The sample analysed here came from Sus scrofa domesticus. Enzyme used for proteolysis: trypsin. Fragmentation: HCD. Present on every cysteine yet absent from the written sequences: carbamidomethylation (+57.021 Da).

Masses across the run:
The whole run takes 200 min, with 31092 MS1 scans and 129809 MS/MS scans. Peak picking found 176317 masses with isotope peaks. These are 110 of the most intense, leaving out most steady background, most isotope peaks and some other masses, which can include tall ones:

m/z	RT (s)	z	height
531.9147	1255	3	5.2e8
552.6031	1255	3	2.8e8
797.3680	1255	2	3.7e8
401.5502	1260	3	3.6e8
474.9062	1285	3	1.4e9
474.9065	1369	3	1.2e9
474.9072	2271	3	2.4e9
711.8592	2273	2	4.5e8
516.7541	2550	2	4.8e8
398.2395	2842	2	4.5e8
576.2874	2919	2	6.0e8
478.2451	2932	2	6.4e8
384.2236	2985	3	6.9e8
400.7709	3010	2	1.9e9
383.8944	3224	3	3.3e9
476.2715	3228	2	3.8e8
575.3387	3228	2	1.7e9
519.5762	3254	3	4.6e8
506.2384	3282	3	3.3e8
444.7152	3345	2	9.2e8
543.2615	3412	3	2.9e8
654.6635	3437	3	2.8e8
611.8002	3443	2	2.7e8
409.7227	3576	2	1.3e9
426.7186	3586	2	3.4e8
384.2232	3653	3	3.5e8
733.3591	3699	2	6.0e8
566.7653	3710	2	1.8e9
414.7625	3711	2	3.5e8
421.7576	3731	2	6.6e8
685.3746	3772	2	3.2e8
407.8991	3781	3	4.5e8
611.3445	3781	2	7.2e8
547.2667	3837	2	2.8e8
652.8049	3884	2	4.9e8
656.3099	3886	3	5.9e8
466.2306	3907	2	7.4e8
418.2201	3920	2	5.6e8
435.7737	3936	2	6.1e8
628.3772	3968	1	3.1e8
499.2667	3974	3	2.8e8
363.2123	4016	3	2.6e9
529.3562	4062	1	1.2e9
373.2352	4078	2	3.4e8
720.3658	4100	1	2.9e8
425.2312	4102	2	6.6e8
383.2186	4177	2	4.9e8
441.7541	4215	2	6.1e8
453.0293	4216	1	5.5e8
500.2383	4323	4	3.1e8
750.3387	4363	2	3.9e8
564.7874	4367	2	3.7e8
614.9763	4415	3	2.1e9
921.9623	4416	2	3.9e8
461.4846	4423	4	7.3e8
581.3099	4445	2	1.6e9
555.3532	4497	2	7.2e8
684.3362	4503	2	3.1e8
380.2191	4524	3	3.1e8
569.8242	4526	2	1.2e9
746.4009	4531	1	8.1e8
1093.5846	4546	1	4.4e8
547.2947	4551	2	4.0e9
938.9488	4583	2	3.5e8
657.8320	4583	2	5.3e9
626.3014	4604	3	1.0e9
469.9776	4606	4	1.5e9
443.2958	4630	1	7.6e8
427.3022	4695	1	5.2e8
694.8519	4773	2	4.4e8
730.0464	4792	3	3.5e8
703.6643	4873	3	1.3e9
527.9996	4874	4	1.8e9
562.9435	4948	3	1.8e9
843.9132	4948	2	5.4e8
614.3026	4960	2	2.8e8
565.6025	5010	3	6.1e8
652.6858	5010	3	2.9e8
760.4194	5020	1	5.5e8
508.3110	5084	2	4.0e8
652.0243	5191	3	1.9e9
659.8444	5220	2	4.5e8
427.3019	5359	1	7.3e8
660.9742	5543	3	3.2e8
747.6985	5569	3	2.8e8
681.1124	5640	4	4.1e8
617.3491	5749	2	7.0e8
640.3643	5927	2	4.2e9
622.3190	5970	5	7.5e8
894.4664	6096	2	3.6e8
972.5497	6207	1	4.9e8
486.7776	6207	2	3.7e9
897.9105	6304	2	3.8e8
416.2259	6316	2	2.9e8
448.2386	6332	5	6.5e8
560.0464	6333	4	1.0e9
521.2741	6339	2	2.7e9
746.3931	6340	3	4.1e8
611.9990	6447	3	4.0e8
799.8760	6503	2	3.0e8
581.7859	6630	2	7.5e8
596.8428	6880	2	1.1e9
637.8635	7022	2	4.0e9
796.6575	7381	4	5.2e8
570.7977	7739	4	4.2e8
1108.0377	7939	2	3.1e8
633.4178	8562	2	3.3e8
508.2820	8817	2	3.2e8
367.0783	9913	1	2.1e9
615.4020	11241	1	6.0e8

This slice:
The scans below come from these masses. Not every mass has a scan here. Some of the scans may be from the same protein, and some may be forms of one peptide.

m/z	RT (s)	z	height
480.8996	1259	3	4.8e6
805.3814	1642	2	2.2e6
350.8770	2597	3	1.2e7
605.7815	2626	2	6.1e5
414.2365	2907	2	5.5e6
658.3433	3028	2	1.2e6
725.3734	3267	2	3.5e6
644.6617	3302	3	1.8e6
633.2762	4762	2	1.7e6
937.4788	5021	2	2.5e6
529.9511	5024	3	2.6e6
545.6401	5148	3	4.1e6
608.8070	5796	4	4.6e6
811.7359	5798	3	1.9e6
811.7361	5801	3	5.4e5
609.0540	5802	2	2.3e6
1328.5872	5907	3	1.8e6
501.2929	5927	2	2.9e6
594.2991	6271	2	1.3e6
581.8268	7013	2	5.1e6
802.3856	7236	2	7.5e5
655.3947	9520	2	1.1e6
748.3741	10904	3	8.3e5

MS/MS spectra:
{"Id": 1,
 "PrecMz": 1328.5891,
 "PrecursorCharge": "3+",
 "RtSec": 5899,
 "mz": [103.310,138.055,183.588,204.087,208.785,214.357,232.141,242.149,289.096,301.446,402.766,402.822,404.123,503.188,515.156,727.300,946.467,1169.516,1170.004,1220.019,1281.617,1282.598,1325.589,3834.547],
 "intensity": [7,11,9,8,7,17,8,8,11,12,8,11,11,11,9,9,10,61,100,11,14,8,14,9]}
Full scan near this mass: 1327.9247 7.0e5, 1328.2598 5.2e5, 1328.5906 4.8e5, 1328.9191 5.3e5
Assignment: IQCQDVLECADPITPPGECCPVCPHTTGGGNTNIGR at M+3, 55%
From: Collagen type V alpha 2 chain (COL5A2, A0A8D0XNT6), if the peptide is right
Fragment annotation: 232.141 is y2; 242.149 is b2; 404.123 is int(CQD); 503.188 is int(CQDV); 727.300 is b6-NH3; 946.467 is y10; 1169.516 is y22++; 1220.019 is y23++; 1281.617 is y13

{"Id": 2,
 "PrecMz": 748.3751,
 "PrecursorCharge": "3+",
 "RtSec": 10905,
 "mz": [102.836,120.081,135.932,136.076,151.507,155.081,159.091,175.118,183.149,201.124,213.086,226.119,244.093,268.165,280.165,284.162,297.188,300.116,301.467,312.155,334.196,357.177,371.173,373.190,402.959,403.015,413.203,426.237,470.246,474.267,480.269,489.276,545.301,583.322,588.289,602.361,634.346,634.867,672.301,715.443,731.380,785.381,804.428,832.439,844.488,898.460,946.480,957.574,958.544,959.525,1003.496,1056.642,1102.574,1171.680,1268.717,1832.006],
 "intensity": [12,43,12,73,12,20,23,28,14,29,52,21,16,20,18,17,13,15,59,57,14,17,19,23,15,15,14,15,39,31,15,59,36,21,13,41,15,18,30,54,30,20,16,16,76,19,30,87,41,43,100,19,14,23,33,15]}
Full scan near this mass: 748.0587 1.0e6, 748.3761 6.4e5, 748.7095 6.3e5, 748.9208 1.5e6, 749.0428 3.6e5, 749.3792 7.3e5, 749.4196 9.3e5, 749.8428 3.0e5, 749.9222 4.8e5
Assignment: SDPLCVLLQDVGGGTWAELGR, 99%
From: Copine-1 (CPNE1, A0A8D1B0L8)
Fragment annotation: 159.091 is imm(W); 175.118 is y1; 300.116 is b3; 357.177 is int(LQD); 371.173 is int(PLC); 373.190 is int(LCV); 413.203 is b4; 470.246 is int(PLCV); 474.267 is y4; 545.301 is y5; 672.301 is b6; 731.380 is y6; 785.381 is b7; 832.439 is y7; 898.460 is b8; 946.480 is y9; 1003.496 is y10; 1102.574 is y11
Probable second peptide in the scan: DLPDVLELISQVR, 2+, precursor 748.92. Ions: 489.276 is y4; 602.361 is y5; 715.443 is y6; 844.488 is y7; 957.574 is y8; 1056.642 is y9; 1268.717 is y11

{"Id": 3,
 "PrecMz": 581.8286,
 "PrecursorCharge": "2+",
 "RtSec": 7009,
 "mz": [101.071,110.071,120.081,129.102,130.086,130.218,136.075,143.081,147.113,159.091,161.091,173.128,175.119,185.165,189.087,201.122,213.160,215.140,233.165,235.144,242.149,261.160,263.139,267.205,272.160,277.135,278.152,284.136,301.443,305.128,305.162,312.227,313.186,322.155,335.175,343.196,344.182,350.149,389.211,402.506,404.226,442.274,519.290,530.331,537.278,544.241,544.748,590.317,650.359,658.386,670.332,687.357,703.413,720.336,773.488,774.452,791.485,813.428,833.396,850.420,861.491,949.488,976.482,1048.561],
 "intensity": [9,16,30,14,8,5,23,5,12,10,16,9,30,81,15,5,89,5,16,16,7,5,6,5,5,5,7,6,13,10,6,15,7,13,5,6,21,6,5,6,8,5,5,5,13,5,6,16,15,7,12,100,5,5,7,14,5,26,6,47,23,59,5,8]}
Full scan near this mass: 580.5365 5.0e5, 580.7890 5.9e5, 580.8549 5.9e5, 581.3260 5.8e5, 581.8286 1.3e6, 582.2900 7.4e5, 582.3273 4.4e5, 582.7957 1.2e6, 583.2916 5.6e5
Assignment: TSLSALAQLMK, 90%
From: Pre-mRNA processing factor 38B (A0A8D1A1Q0)
Fragment annotation: 101.071 is imm(Q); 129.102 is y1-H2O; 130.086 is y1-NH3; 147.113 is y1; 161.091 is a2; 189.087 is b2; 278.152 is y2; 389.211 is b4; 519.290 is y4; 703.413 is y6; 774.452 is y7; 861.491 is y8

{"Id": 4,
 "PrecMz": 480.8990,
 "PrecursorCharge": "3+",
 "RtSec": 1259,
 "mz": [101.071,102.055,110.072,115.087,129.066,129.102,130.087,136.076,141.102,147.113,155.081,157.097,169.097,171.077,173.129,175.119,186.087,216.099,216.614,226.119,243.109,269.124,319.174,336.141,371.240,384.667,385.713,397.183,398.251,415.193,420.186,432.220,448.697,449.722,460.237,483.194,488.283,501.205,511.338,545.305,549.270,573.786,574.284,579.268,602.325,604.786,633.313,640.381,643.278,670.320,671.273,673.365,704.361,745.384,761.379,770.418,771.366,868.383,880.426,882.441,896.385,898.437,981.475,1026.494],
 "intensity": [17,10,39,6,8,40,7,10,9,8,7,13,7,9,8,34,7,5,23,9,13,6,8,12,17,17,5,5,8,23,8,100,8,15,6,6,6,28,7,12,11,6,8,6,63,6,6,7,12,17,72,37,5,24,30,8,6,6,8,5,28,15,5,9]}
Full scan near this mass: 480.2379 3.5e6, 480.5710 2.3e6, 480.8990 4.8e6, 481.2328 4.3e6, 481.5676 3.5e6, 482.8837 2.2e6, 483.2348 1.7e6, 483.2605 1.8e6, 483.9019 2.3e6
Assignment: GDRGDP(+15.99)GPAGLP(+15.99)GSR, 75%
From: Collagen type V alpha 2 chain (COL5A2, A0A8D0XNT6), if the peptide is right
Fragment annotation: 101.071 is int(AG-CO); 129.066 is int(AG); 141.102 is int(PA-CO); 155.081 is int(GP); 169.097 is int(PA); 171.077 is int(P(+15.99)G); 175.119 is y1; 216.614 is y4++; 226.119 is int(GPA); 319.174 is y3; 336.141 is b7++; 384.667 is b8++; 385.713 is y8++; 415.193 is y4-NH3; 420.186 is b9++; 432.220 is y4; 448.697 is b10++; 483.194 is b5-H2O; 501.205 is b5; 545.305 is y5; 602.325 is y6; 643.278 is a7; 671.273 is b7; 673.365 is y7; 770.418 is y8; 896.385 is b10

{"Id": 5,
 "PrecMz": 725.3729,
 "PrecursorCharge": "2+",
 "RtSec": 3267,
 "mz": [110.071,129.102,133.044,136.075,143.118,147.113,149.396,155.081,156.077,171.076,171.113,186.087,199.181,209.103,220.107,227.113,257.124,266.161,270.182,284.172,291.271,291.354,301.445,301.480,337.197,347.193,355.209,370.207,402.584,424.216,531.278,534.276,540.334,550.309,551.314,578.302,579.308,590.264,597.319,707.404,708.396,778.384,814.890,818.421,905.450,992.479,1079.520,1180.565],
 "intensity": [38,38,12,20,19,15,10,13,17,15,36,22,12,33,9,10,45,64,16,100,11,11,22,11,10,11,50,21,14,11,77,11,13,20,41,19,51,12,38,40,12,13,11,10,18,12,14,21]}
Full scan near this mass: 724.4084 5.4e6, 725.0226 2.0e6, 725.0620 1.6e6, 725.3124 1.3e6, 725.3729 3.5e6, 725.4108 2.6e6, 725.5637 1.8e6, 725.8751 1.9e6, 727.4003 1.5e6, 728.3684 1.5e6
Assignment: VAVTSSSSSIPSAEK, 99%
From: Myosin phosphatase Rho-interacting protein (MPRIP, A0A8D2A1B4)
Fragment annotation: 129.102 is y1-H2O; 143.118 is a2; 147.113 is y1; 171.113 is b2; 270.182 is b3; 347.193 is y3; 531.278 is y5; 818.421 is y8; 905.450 is y9; 992.479 is y10; 1079.520 is y11; 1180.565 is y12

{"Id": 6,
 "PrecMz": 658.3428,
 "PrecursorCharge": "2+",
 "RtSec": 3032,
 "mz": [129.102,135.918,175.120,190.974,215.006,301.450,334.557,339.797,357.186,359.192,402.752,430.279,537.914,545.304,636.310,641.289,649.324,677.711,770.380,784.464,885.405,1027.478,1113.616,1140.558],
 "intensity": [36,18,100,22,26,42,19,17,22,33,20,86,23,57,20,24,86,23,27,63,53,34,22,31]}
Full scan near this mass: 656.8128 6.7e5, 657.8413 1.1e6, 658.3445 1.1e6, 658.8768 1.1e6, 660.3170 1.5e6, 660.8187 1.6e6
Assignment: RAEGLGADDAALR at M+1, 90%
From: Myosin phosphatase Rho-interacting protein (MPRIP, A0A8D2A1B4)
Fragment annotation: 175.120 is y1; 357.186 is b3; 430.279 is y4; 545.304 is y5; 649.324 is p-NH3++; 770.380 is b8; 885.405 is b9; 1027.478 is b11; 1140.558 is b12

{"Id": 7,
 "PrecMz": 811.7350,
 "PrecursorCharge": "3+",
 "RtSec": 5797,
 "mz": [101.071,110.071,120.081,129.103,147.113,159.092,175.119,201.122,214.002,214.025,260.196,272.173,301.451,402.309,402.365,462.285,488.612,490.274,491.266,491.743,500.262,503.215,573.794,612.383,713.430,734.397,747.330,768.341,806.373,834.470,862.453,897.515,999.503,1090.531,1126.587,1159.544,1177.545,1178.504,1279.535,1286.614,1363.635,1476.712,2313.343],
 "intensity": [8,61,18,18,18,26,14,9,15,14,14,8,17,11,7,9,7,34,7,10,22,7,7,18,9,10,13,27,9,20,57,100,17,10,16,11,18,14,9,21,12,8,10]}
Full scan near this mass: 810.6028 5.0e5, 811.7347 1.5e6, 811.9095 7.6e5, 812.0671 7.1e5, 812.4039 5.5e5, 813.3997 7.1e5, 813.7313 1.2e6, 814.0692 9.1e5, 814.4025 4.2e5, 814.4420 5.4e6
Assignment: RFSVPFQHFCGGDPSTPIQVR at M+1, 99%
From: Copine-1 (CPNE1, A0A8D1B0L8)
Fragment annotation: 101.071 is imm(Q); 110.071 is imm(H); 120.081 is imm(F); 175.119 is y1; 462.285 is a4; 490.274 is b4; 491.743 is b8-NH3++; 500.262 is b8++; 573.794 is b9++; 612.383 is y5; 713.430 is y6; 734.397 is b6; 768.341 is b13++; 862.453 is b7; 897.515 is y8; 999.503 is b8; 1126.587 is y11; 1286.614 is y12; 1363.635 is b11

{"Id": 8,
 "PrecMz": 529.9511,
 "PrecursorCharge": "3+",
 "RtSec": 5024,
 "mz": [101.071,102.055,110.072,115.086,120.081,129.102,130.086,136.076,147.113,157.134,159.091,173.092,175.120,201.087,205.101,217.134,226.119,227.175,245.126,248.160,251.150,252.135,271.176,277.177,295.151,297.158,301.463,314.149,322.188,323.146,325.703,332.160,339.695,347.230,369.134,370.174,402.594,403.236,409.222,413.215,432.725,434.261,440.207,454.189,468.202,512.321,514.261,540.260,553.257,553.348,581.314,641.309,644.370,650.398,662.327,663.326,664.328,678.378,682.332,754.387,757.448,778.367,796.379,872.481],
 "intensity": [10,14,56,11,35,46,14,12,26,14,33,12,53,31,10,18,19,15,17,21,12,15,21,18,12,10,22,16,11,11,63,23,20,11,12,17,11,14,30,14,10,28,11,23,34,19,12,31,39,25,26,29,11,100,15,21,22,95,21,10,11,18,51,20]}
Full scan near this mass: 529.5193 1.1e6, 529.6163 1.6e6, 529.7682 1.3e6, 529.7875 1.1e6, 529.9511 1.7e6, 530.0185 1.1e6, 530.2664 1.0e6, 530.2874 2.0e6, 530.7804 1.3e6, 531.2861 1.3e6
Assignment: VCAHITNIPFSVTK at M+1, 99%
From: Copine-1 (CPNE1, A0A8D1B0L8)
Fragment annotation: 110.072 is imm(H); 120.081 is imm(F); 129.102 is y1-H2O; 130.086 is y1-NH3; 147.113 is y1; 248.160 is y2; 314.149 is int(PFS-H2O); 322.188 is int(AHI); 332.160 is int(PFS); 339.695 is y6++; 347.230 is y3; 369.134 is int(CAH); 434.261 is y4; 440.207 is a4; 468.202 is b4; 664.328 is b6-H2O; 678.378 is y6; 682.332 is b6; 778.367 is b7-H2O; 796.379 is b7

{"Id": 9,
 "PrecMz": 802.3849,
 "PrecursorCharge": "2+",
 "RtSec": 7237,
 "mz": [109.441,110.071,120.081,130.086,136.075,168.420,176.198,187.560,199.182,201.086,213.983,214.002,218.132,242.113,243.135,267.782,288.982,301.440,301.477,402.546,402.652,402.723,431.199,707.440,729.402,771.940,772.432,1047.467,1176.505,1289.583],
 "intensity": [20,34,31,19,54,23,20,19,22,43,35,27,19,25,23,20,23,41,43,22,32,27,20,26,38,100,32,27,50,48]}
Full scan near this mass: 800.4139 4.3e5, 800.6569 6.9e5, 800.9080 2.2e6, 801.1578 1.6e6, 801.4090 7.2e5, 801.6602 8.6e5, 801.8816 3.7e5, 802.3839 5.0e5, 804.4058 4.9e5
Assignment: EAILEEDDDLWVR at M+1, 70%
From: Pre-mRNA processing factor 38B (A0A8D1A1Q0), if the peptide is right
Fragment annotation: 201.086 is b2; 1047.467 is y8; 1176.505 is y9; 1289.583 is y10

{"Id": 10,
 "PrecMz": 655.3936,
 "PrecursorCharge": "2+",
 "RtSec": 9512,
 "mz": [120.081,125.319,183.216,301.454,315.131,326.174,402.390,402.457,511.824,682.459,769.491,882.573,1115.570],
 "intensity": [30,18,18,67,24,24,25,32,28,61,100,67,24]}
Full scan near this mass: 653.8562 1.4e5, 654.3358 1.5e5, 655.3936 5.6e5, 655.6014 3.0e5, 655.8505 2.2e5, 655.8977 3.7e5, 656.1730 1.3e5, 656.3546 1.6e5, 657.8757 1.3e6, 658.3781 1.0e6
Assignment: GAADLLSPLALLR, 90%
From: Major facilitator superfamily domain containing 10 (A0A8D0MWU5)
Fragment annotation: 315.131 is b4; 682.459 is y6; 769.491 is y7; 882.573 is y8

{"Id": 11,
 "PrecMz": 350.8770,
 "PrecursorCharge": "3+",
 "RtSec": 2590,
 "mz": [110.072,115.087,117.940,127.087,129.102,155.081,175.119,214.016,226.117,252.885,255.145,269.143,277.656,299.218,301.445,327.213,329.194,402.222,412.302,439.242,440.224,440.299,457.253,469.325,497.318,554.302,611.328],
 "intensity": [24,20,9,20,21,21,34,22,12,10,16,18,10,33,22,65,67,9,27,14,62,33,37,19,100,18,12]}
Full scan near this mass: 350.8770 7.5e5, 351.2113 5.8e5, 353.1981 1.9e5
Assignment: RGLLGPQGPR, 99%
From: Collagen type V alpha 2 chain (COL5A2, A0A8D0XNT6)
Fragment annotation: 127.087 is int(GP-CO); 155.081 is int(GP); 175.119 is y1; 226.117 is int(PQ); 255.145 is y2-NH3; 269.143 is y5-NH3++; 277.656 is y5++; 299.218 is a3; 327.213 is b3; 329.194 is y3; 412.302 is a4; 439.242 is y4-H2O; 440.224 is y4-NH3; 440.299 is b4; 457.253 is y4; 469.325 is a5; 497.318 is b5; 554.302 is y5; 611.328 is y6

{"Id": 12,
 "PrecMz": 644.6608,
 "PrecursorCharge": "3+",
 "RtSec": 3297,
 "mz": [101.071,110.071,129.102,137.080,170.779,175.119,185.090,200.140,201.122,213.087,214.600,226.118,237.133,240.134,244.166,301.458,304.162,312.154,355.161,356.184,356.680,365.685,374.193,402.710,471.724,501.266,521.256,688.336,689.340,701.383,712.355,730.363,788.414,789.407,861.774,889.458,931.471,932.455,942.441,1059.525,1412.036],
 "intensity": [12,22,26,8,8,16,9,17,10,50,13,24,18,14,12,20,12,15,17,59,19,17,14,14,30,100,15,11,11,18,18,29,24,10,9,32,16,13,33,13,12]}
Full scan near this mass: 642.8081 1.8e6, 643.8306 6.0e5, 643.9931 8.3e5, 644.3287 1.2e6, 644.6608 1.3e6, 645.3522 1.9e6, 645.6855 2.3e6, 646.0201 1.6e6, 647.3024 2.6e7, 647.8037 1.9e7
Assignment: HVHPTSAPDVTSSLPQEK at M+2, 90%
From: Myosin phosphatase Rho-interacting protein (MPRIP, A0A8D2A1B4)
Fragment annotation: 101.071 is imm(Q); 110.071 is imm(H); 129.102 is y1-H2O; 185.090 is int(PD-CO); 201.122 is int(VT); 213.087 is int(PD); 226.118 is int(PQ); 237.133 is b2; 312.154 is int(PDV); 355.161 is int(PQE); 356.184 is b3-H2O; 356.680 is b7-H2O++; 365.685 is b7++; 374.193 is b3; 471.724 is b9++; 501.266 is y4; 521.256 is b10++; 701.383 is y6; 712.355 is b7-H2O; 730.363 is b7; 788.414 is y7; 889.458 is y8; 942.441 is b9

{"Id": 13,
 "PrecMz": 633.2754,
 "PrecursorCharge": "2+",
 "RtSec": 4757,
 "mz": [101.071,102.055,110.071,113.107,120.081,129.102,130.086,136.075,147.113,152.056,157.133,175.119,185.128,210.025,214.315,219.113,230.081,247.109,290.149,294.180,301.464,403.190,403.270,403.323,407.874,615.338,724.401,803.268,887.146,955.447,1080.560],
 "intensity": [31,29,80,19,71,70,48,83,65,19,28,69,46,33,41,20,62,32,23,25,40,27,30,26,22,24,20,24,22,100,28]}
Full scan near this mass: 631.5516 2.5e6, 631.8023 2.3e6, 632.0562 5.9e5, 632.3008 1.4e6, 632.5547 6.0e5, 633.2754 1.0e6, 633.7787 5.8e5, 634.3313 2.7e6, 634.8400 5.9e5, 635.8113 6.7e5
Assignment: unassigned

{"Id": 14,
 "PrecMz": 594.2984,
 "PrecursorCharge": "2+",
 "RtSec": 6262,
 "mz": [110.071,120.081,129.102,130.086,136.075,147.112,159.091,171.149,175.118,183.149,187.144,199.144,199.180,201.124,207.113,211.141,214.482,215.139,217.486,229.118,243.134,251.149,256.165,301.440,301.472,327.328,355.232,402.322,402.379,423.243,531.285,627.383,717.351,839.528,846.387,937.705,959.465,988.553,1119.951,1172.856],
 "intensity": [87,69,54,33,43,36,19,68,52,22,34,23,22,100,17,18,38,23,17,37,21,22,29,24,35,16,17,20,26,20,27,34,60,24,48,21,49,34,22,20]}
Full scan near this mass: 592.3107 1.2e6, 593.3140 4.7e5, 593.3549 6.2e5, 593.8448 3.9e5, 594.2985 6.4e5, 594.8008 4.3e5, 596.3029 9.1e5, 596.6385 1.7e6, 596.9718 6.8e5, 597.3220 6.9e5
Assignment: DILEDAIENR, 99%
From: Pre-mRNA processing factor 38B (A0A8D1A1Q0)
Fragment annotation: 175.118 is y1; 201.124 is a2; 229.118 is b2; 531.285 is y4; 717.351 is y6; 846.387 is y7; 959.465 is y8

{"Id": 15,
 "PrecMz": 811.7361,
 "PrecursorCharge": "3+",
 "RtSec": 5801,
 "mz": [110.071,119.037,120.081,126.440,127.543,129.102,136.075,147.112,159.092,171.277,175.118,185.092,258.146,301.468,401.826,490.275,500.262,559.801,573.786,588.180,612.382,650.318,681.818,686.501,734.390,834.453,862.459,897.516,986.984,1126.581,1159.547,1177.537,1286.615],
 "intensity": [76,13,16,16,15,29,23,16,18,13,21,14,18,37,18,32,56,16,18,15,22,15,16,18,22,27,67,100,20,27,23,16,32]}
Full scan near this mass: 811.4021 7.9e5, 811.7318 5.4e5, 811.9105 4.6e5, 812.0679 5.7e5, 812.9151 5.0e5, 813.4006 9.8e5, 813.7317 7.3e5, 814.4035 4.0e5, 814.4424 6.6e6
Assignment: RFSVPFQHFCGGDPSTPIQVR at M+1, 90%
From: Copine-1 (CPNE1, A0A8D1B0L8)
Fragment annotation: 110.071 is imm(H); 120.081 is imm(F); 175.118 is y1; 185.092 is int(PS); 490.275 is b4; 500.262 is b8++; 573.786 is b9++; 612.382 is y5; 734.390 is b6; 862.459 is b7; 897.516 is y8; 1126.581 is y11; 1286.615 is y12

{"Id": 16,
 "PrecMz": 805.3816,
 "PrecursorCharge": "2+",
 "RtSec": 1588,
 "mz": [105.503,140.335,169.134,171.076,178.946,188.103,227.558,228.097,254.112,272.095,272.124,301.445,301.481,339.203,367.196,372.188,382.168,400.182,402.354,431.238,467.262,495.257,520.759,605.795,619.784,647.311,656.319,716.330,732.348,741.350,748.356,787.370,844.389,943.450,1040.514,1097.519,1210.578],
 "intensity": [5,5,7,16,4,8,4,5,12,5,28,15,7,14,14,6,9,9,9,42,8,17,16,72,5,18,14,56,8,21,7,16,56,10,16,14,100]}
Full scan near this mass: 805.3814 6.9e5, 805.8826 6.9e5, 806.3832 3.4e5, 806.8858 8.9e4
Assignment: GAP(+15.99)GTP(+15.99)GPVGAP(+15.99)GDAGQR, 70%
From: Collagen type V alpha 2 chain (COL5A2, A0A8D0XNT6), if the peptide is right
Fragment annotation: 171.076 is int(P(+15.99)G); 254.112 is int(P(+15.99)GT-H2O); 272.124 is int(P(+15.99)GT); 367.196 is int(P(+15.99)GPV); 372.188 is a5; 382.168 is b5-H2O; 400.182 is b5; 431.238 is y4; 495.257 is int(P(+15.99)GPVGA); 520.759 is y11++; 605.795 is y13++; 647.311 is y14-H2O++; 656.319 is y14++; 716.330 is y7; 732.348 is y16-H2O++; 741.350 is y16++; 748.356 is b9-H2O; 787.370 is y8; 844.389 is y9; 943.450 is y10; 1040.514 is y11; 1097.519 is y12; 1210.578 is y13

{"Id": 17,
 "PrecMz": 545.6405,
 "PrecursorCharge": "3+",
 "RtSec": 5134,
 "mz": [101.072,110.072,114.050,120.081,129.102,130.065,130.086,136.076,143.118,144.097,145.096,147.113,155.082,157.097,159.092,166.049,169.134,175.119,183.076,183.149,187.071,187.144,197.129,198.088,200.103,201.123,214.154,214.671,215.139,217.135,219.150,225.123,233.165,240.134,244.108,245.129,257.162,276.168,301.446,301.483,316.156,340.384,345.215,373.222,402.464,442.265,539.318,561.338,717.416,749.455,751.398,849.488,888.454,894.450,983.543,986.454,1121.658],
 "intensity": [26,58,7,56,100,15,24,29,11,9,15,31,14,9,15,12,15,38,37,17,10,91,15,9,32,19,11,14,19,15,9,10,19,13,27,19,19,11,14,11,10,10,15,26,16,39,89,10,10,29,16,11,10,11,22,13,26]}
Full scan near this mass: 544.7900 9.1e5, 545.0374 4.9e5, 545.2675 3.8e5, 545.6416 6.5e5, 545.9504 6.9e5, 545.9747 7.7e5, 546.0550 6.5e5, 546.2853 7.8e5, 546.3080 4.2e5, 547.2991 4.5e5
Assignment: AQGWAPFKPLPPPTK, 99%
From: Copine-1 (CPNE1, A0A8D1B0L8)
Fragment annotation: 101.072 is imm(Q); 120.081 is imm(F); 129.102 is y1-H2O; 130.086 is y1-NH3; 147.113 is y1; 159.092 is imm(W); 183.076 is b2-NH3; 200.103 is b2; 345.215 is y3; 373.222 is int(PFK); 442.265 is y4; 539.318 is y5; 561.338 is y10++; 749.455 is y7; 1121.658 is y10

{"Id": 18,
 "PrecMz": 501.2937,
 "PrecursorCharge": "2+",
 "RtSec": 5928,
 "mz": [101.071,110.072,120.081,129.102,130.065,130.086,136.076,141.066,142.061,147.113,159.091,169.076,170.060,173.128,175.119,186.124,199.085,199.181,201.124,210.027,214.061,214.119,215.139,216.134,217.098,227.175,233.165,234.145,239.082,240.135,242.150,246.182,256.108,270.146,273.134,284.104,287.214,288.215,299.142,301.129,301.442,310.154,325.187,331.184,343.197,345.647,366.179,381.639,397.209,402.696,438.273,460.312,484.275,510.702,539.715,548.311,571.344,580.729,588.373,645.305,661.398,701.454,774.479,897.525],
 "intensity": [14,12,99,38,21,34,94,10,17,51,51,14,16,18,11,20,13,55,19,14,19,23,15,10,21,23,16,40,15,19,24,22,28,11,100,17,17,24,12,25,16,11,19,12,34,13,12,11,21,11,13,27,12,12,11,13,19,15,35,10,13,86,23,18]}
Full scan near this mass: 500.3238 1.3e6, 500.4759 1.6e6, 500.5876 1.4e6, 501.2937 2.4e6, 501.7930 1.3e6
Assignment: NWIQTIVK, 99%
From: Myosin phosphatase Rho-interacting protein (MPRIP, A0A8D2A1B4)
Fragment annotation: 101.071 is imm(Q); 129.102 is y1-H2O; 130.086 is y1-NH3; 147.113 is y1; 159.091 is imm(W); 246.182 is y2; 273.134 is a2; 284.104 is b2-NH3; 301.129 is b2; 325.187 is int(IQT-H2O); 343.197 is int(IQT); 460.312 is y4; 571.344 is y5-NH3; 588.373 is y5; 701.454 is y6

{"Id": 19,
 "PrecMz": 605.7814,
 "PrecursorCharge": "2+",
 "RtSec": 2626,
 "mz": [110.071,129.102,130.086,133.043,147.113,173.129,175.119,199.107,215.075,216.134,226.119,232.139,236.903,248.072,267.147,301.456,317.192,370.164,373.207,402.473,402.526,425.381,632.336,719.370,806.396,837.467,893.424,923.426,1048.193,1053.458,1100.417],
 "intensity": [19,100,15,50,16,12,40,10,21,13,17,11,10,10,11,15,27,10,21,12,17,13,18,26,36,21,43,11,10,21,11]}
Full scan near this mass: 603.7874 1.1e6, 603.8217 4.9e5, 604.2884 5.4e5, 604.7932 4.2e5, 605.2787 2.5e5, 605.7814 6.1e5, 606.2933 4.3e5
Assignment: GVCSSSSLDAAR at M+1, 99%
From: Myosin phosphatase Rho-interacting protein (MPRIP, A0A8D2A1B4)
Fragment annotation: 129.102 is a2; 133.043 is imm(C(cam)); 175.119 is y1; 317.192 is y3; 632.336 is y6; 719.370 is y7; 806.396 is y8; 893.424 is y9; 1053.458 is y10

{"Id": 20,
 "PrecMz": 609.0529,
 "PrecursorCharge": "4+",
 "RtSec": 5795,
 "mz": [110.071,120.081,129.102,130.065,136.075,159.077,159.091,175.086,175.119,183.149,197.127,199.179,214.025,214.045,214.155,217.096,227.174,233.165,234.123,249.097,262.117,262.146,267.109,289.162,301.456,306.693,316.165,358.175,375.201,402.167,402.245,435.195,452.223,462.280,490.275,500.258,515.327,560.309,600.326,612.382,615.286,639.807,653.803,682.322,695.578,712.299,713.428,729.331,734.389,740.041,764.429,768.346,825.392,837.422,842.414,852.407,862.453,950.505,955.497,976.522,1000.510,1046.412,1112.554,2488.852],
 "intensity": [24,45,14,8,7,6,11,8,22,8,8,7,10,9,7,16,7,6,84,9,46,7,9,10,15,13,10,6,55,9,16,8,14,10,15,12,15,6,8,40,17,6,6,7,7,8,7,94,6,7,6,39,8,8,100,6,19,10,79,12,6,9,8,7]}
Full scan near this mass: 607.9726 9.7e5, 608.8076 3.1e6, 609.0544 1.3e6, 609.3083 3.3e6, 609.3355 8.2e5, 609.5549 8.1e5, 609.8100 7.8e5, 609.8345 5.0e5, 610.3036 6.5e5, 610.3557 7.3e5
Assignment: RFSVPFQHFCGGDPSTPIQVR at M+1, 99%
From: Copine-1 (CPNE1, A0A8D1B0L8)
Fragment annotation: 110.071 is imm(H); 120.081 is imm(F); 175.119 is y1; 306.693 is y5++; 402.245 is y3; 462.280 is a4; 490.275 is b4; 500.258 is b8++; 515.327 is y4; 612.382 is y5; 653.803 is b10++; 682.322 is b11++; 713.428 is y6; 734.389 is b6; 768.346 is b13++; 862.453 is b7

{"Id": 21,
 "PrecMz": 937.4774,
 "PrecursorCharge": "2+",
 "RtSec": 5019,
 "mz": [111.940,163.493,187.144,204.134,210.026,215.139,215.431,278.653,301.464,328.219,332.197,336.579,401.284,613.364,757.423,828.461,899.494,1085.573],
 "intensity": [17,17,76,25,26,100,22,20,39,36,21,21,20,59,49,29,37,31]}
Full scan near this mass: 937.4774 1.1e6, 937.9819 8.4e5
Assignment: TLLTGDTSGEAAGSPLAQGK, 90%
From: Myosin phosphatase Rho-interacting protein (MPRIP, A0A8D2A1B4)
Fragment annotation: 187.144 is a2; 204.134 is y2; 215.139 is b2; 328.219 is b3; 332.197 is y3; 613.364 is y6; 757.423 is y8; 828.461 is y9; 899.494 is y10; 1085.573 is y12

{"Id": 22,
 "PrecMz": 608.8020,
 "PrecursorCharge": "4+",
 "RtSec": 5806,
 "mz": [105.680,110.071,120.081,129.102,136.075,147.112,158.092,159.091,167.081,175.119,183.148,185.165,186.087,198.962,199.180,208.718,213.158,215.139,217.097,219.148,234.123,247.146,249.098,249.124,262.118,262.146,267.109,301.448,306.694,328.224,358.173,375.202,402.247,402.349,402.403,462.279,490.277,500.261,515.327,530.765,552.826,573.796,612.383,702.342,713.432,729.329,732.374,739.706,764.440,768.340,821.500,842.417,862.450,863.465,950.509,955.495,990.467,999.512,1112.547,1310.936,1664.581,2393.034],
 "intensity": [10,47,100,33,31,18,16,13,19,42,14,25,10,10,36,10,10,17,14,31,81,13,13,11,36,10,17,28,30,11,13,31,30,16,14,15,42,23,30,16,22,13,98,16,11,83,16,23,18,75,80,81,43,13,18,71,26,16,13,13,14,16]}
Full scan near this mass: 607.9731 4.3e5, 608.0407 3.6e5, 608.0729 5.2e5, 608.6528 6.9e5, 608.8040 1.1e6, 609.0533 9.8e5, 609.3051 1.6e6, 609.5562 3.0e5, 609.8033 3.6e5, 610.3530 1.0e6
Assignment: RFSVPFQHFCGGDPSTPIQVR, 99%
From: Copine-1 (CPNE1, A0A8D1B0L8)
Fragment annotation: 110.071 is imm(H); 120.081 is imm(F); 158.092 is y1-NH3; 175.119 is y1; 306.694 is y5++; 402.247 is y3; 462.279 is a4; 490.277 is b4; 500.261 is b8++; 515.327 is y4; 573.796 is b9++; 612.383 is y5; 713.432 is y6; 768.340 is b13++; 862.450 is b7; 999.512 is b8

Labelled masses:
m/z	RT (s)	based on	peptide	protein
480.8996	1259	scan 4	GDRGDP(+15.99)GPAGLP(+15.99)GSR (uncertain)	COL5A2, if the peptide is right
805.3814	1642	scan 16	GAP(+15.99)GTP(+15.99)GPVGAP(+15.99)GDAGQR (uncertain)	COL5A2, if the peptide is right
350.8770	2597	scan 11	RGLLGPQGPR	COL5A2
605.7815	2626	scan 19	GVCSSSSLDAAR at M+1	MPRIP
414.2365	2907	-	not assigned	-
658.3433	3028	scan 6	RAEGLGADDAALR at M+1	MPRIP
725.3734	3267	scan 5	VAVTSSSSSIPSAEK	MPRIP
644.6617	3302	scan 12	HVHPTSAPDVTSSLPQEK at M+2	MPRIP
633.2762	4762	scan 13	not assigned	-
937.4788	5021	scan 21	TLLTGDTSGEAAGSPLAQGK	MPRIP
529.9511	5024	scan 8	VCAHITNIPFSVTK at M+1	CPNE1
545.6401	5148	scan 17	AQGWAPFKPLPPPTK	CPNE1
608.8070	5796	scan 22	RFSVPFQHFCGGDPSTPIQVR	CPNE1
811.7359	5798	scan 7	RFSVPFQHFCGGDPSTPIQVR at M+1	CPNE1
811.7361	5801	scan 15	RFSVPFQHFCGGDPSTPIQVR at M+1	CPNE1
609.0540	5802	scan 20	RFSVPFQHFCGGDPSTPIQVR at M+1	CPNE1
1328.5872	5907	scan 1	IQCQDVLECADPITPPGECCPVCPHTTGGGNTNIGR at M+3 (uncertain)	COL5A2, if the peptide is right
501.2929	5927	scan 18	NWIQTIVK	MPRIP
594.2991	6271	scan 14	DILEDAIENR	Pre-mRNA processing factor 38B (A0A8D1A1Q0)
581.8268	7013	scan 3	TSLSALAQLMK	Pre-mRNA processing factor 38B (A0A8D1A1Q0)
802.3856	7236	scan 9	EAILEEDDDLWVR at M+1 (uncertain)	Pre-mRNA processing factor 38B (A0A8D1A1Q0), if the peptide is right
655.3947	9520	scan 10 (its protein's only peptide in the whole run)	GAADLLSPLALLR	Major facilitator superfamily domain containing 10 (A0A8D0MWU5) (rests on one peptide)
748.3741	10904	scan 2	SDPLCVLLQDVGGGTWAELGR	CPNE1

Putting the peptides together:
- Scans 2, 7, 8, 15, 17, 20 and 22: 4 peptides of Copine-1 (CPNE1, A0A8D1B0L8). These scans cover residues 544-557, 625-645, 790-810 and 1114-1128 of its 1136 residues.
- Scans 3 and 14: 2 peptides of Pre-mRNA processing factor 38B (A0A8D1A1Q0). These scans cover residues 705-715 and 863-872 of its 976 residues. Scan 9 may belong here too.
- Scans 5, 6, 12, 18, 19 and 21: 6 peptides of Myosin phosphatase Rho-interacting protein (MPRIP, A0A8D2A1B4). These scans cover residues 175-189, 319-330, 581-606, 700-712 and 2198-2217 of its 2358 residues.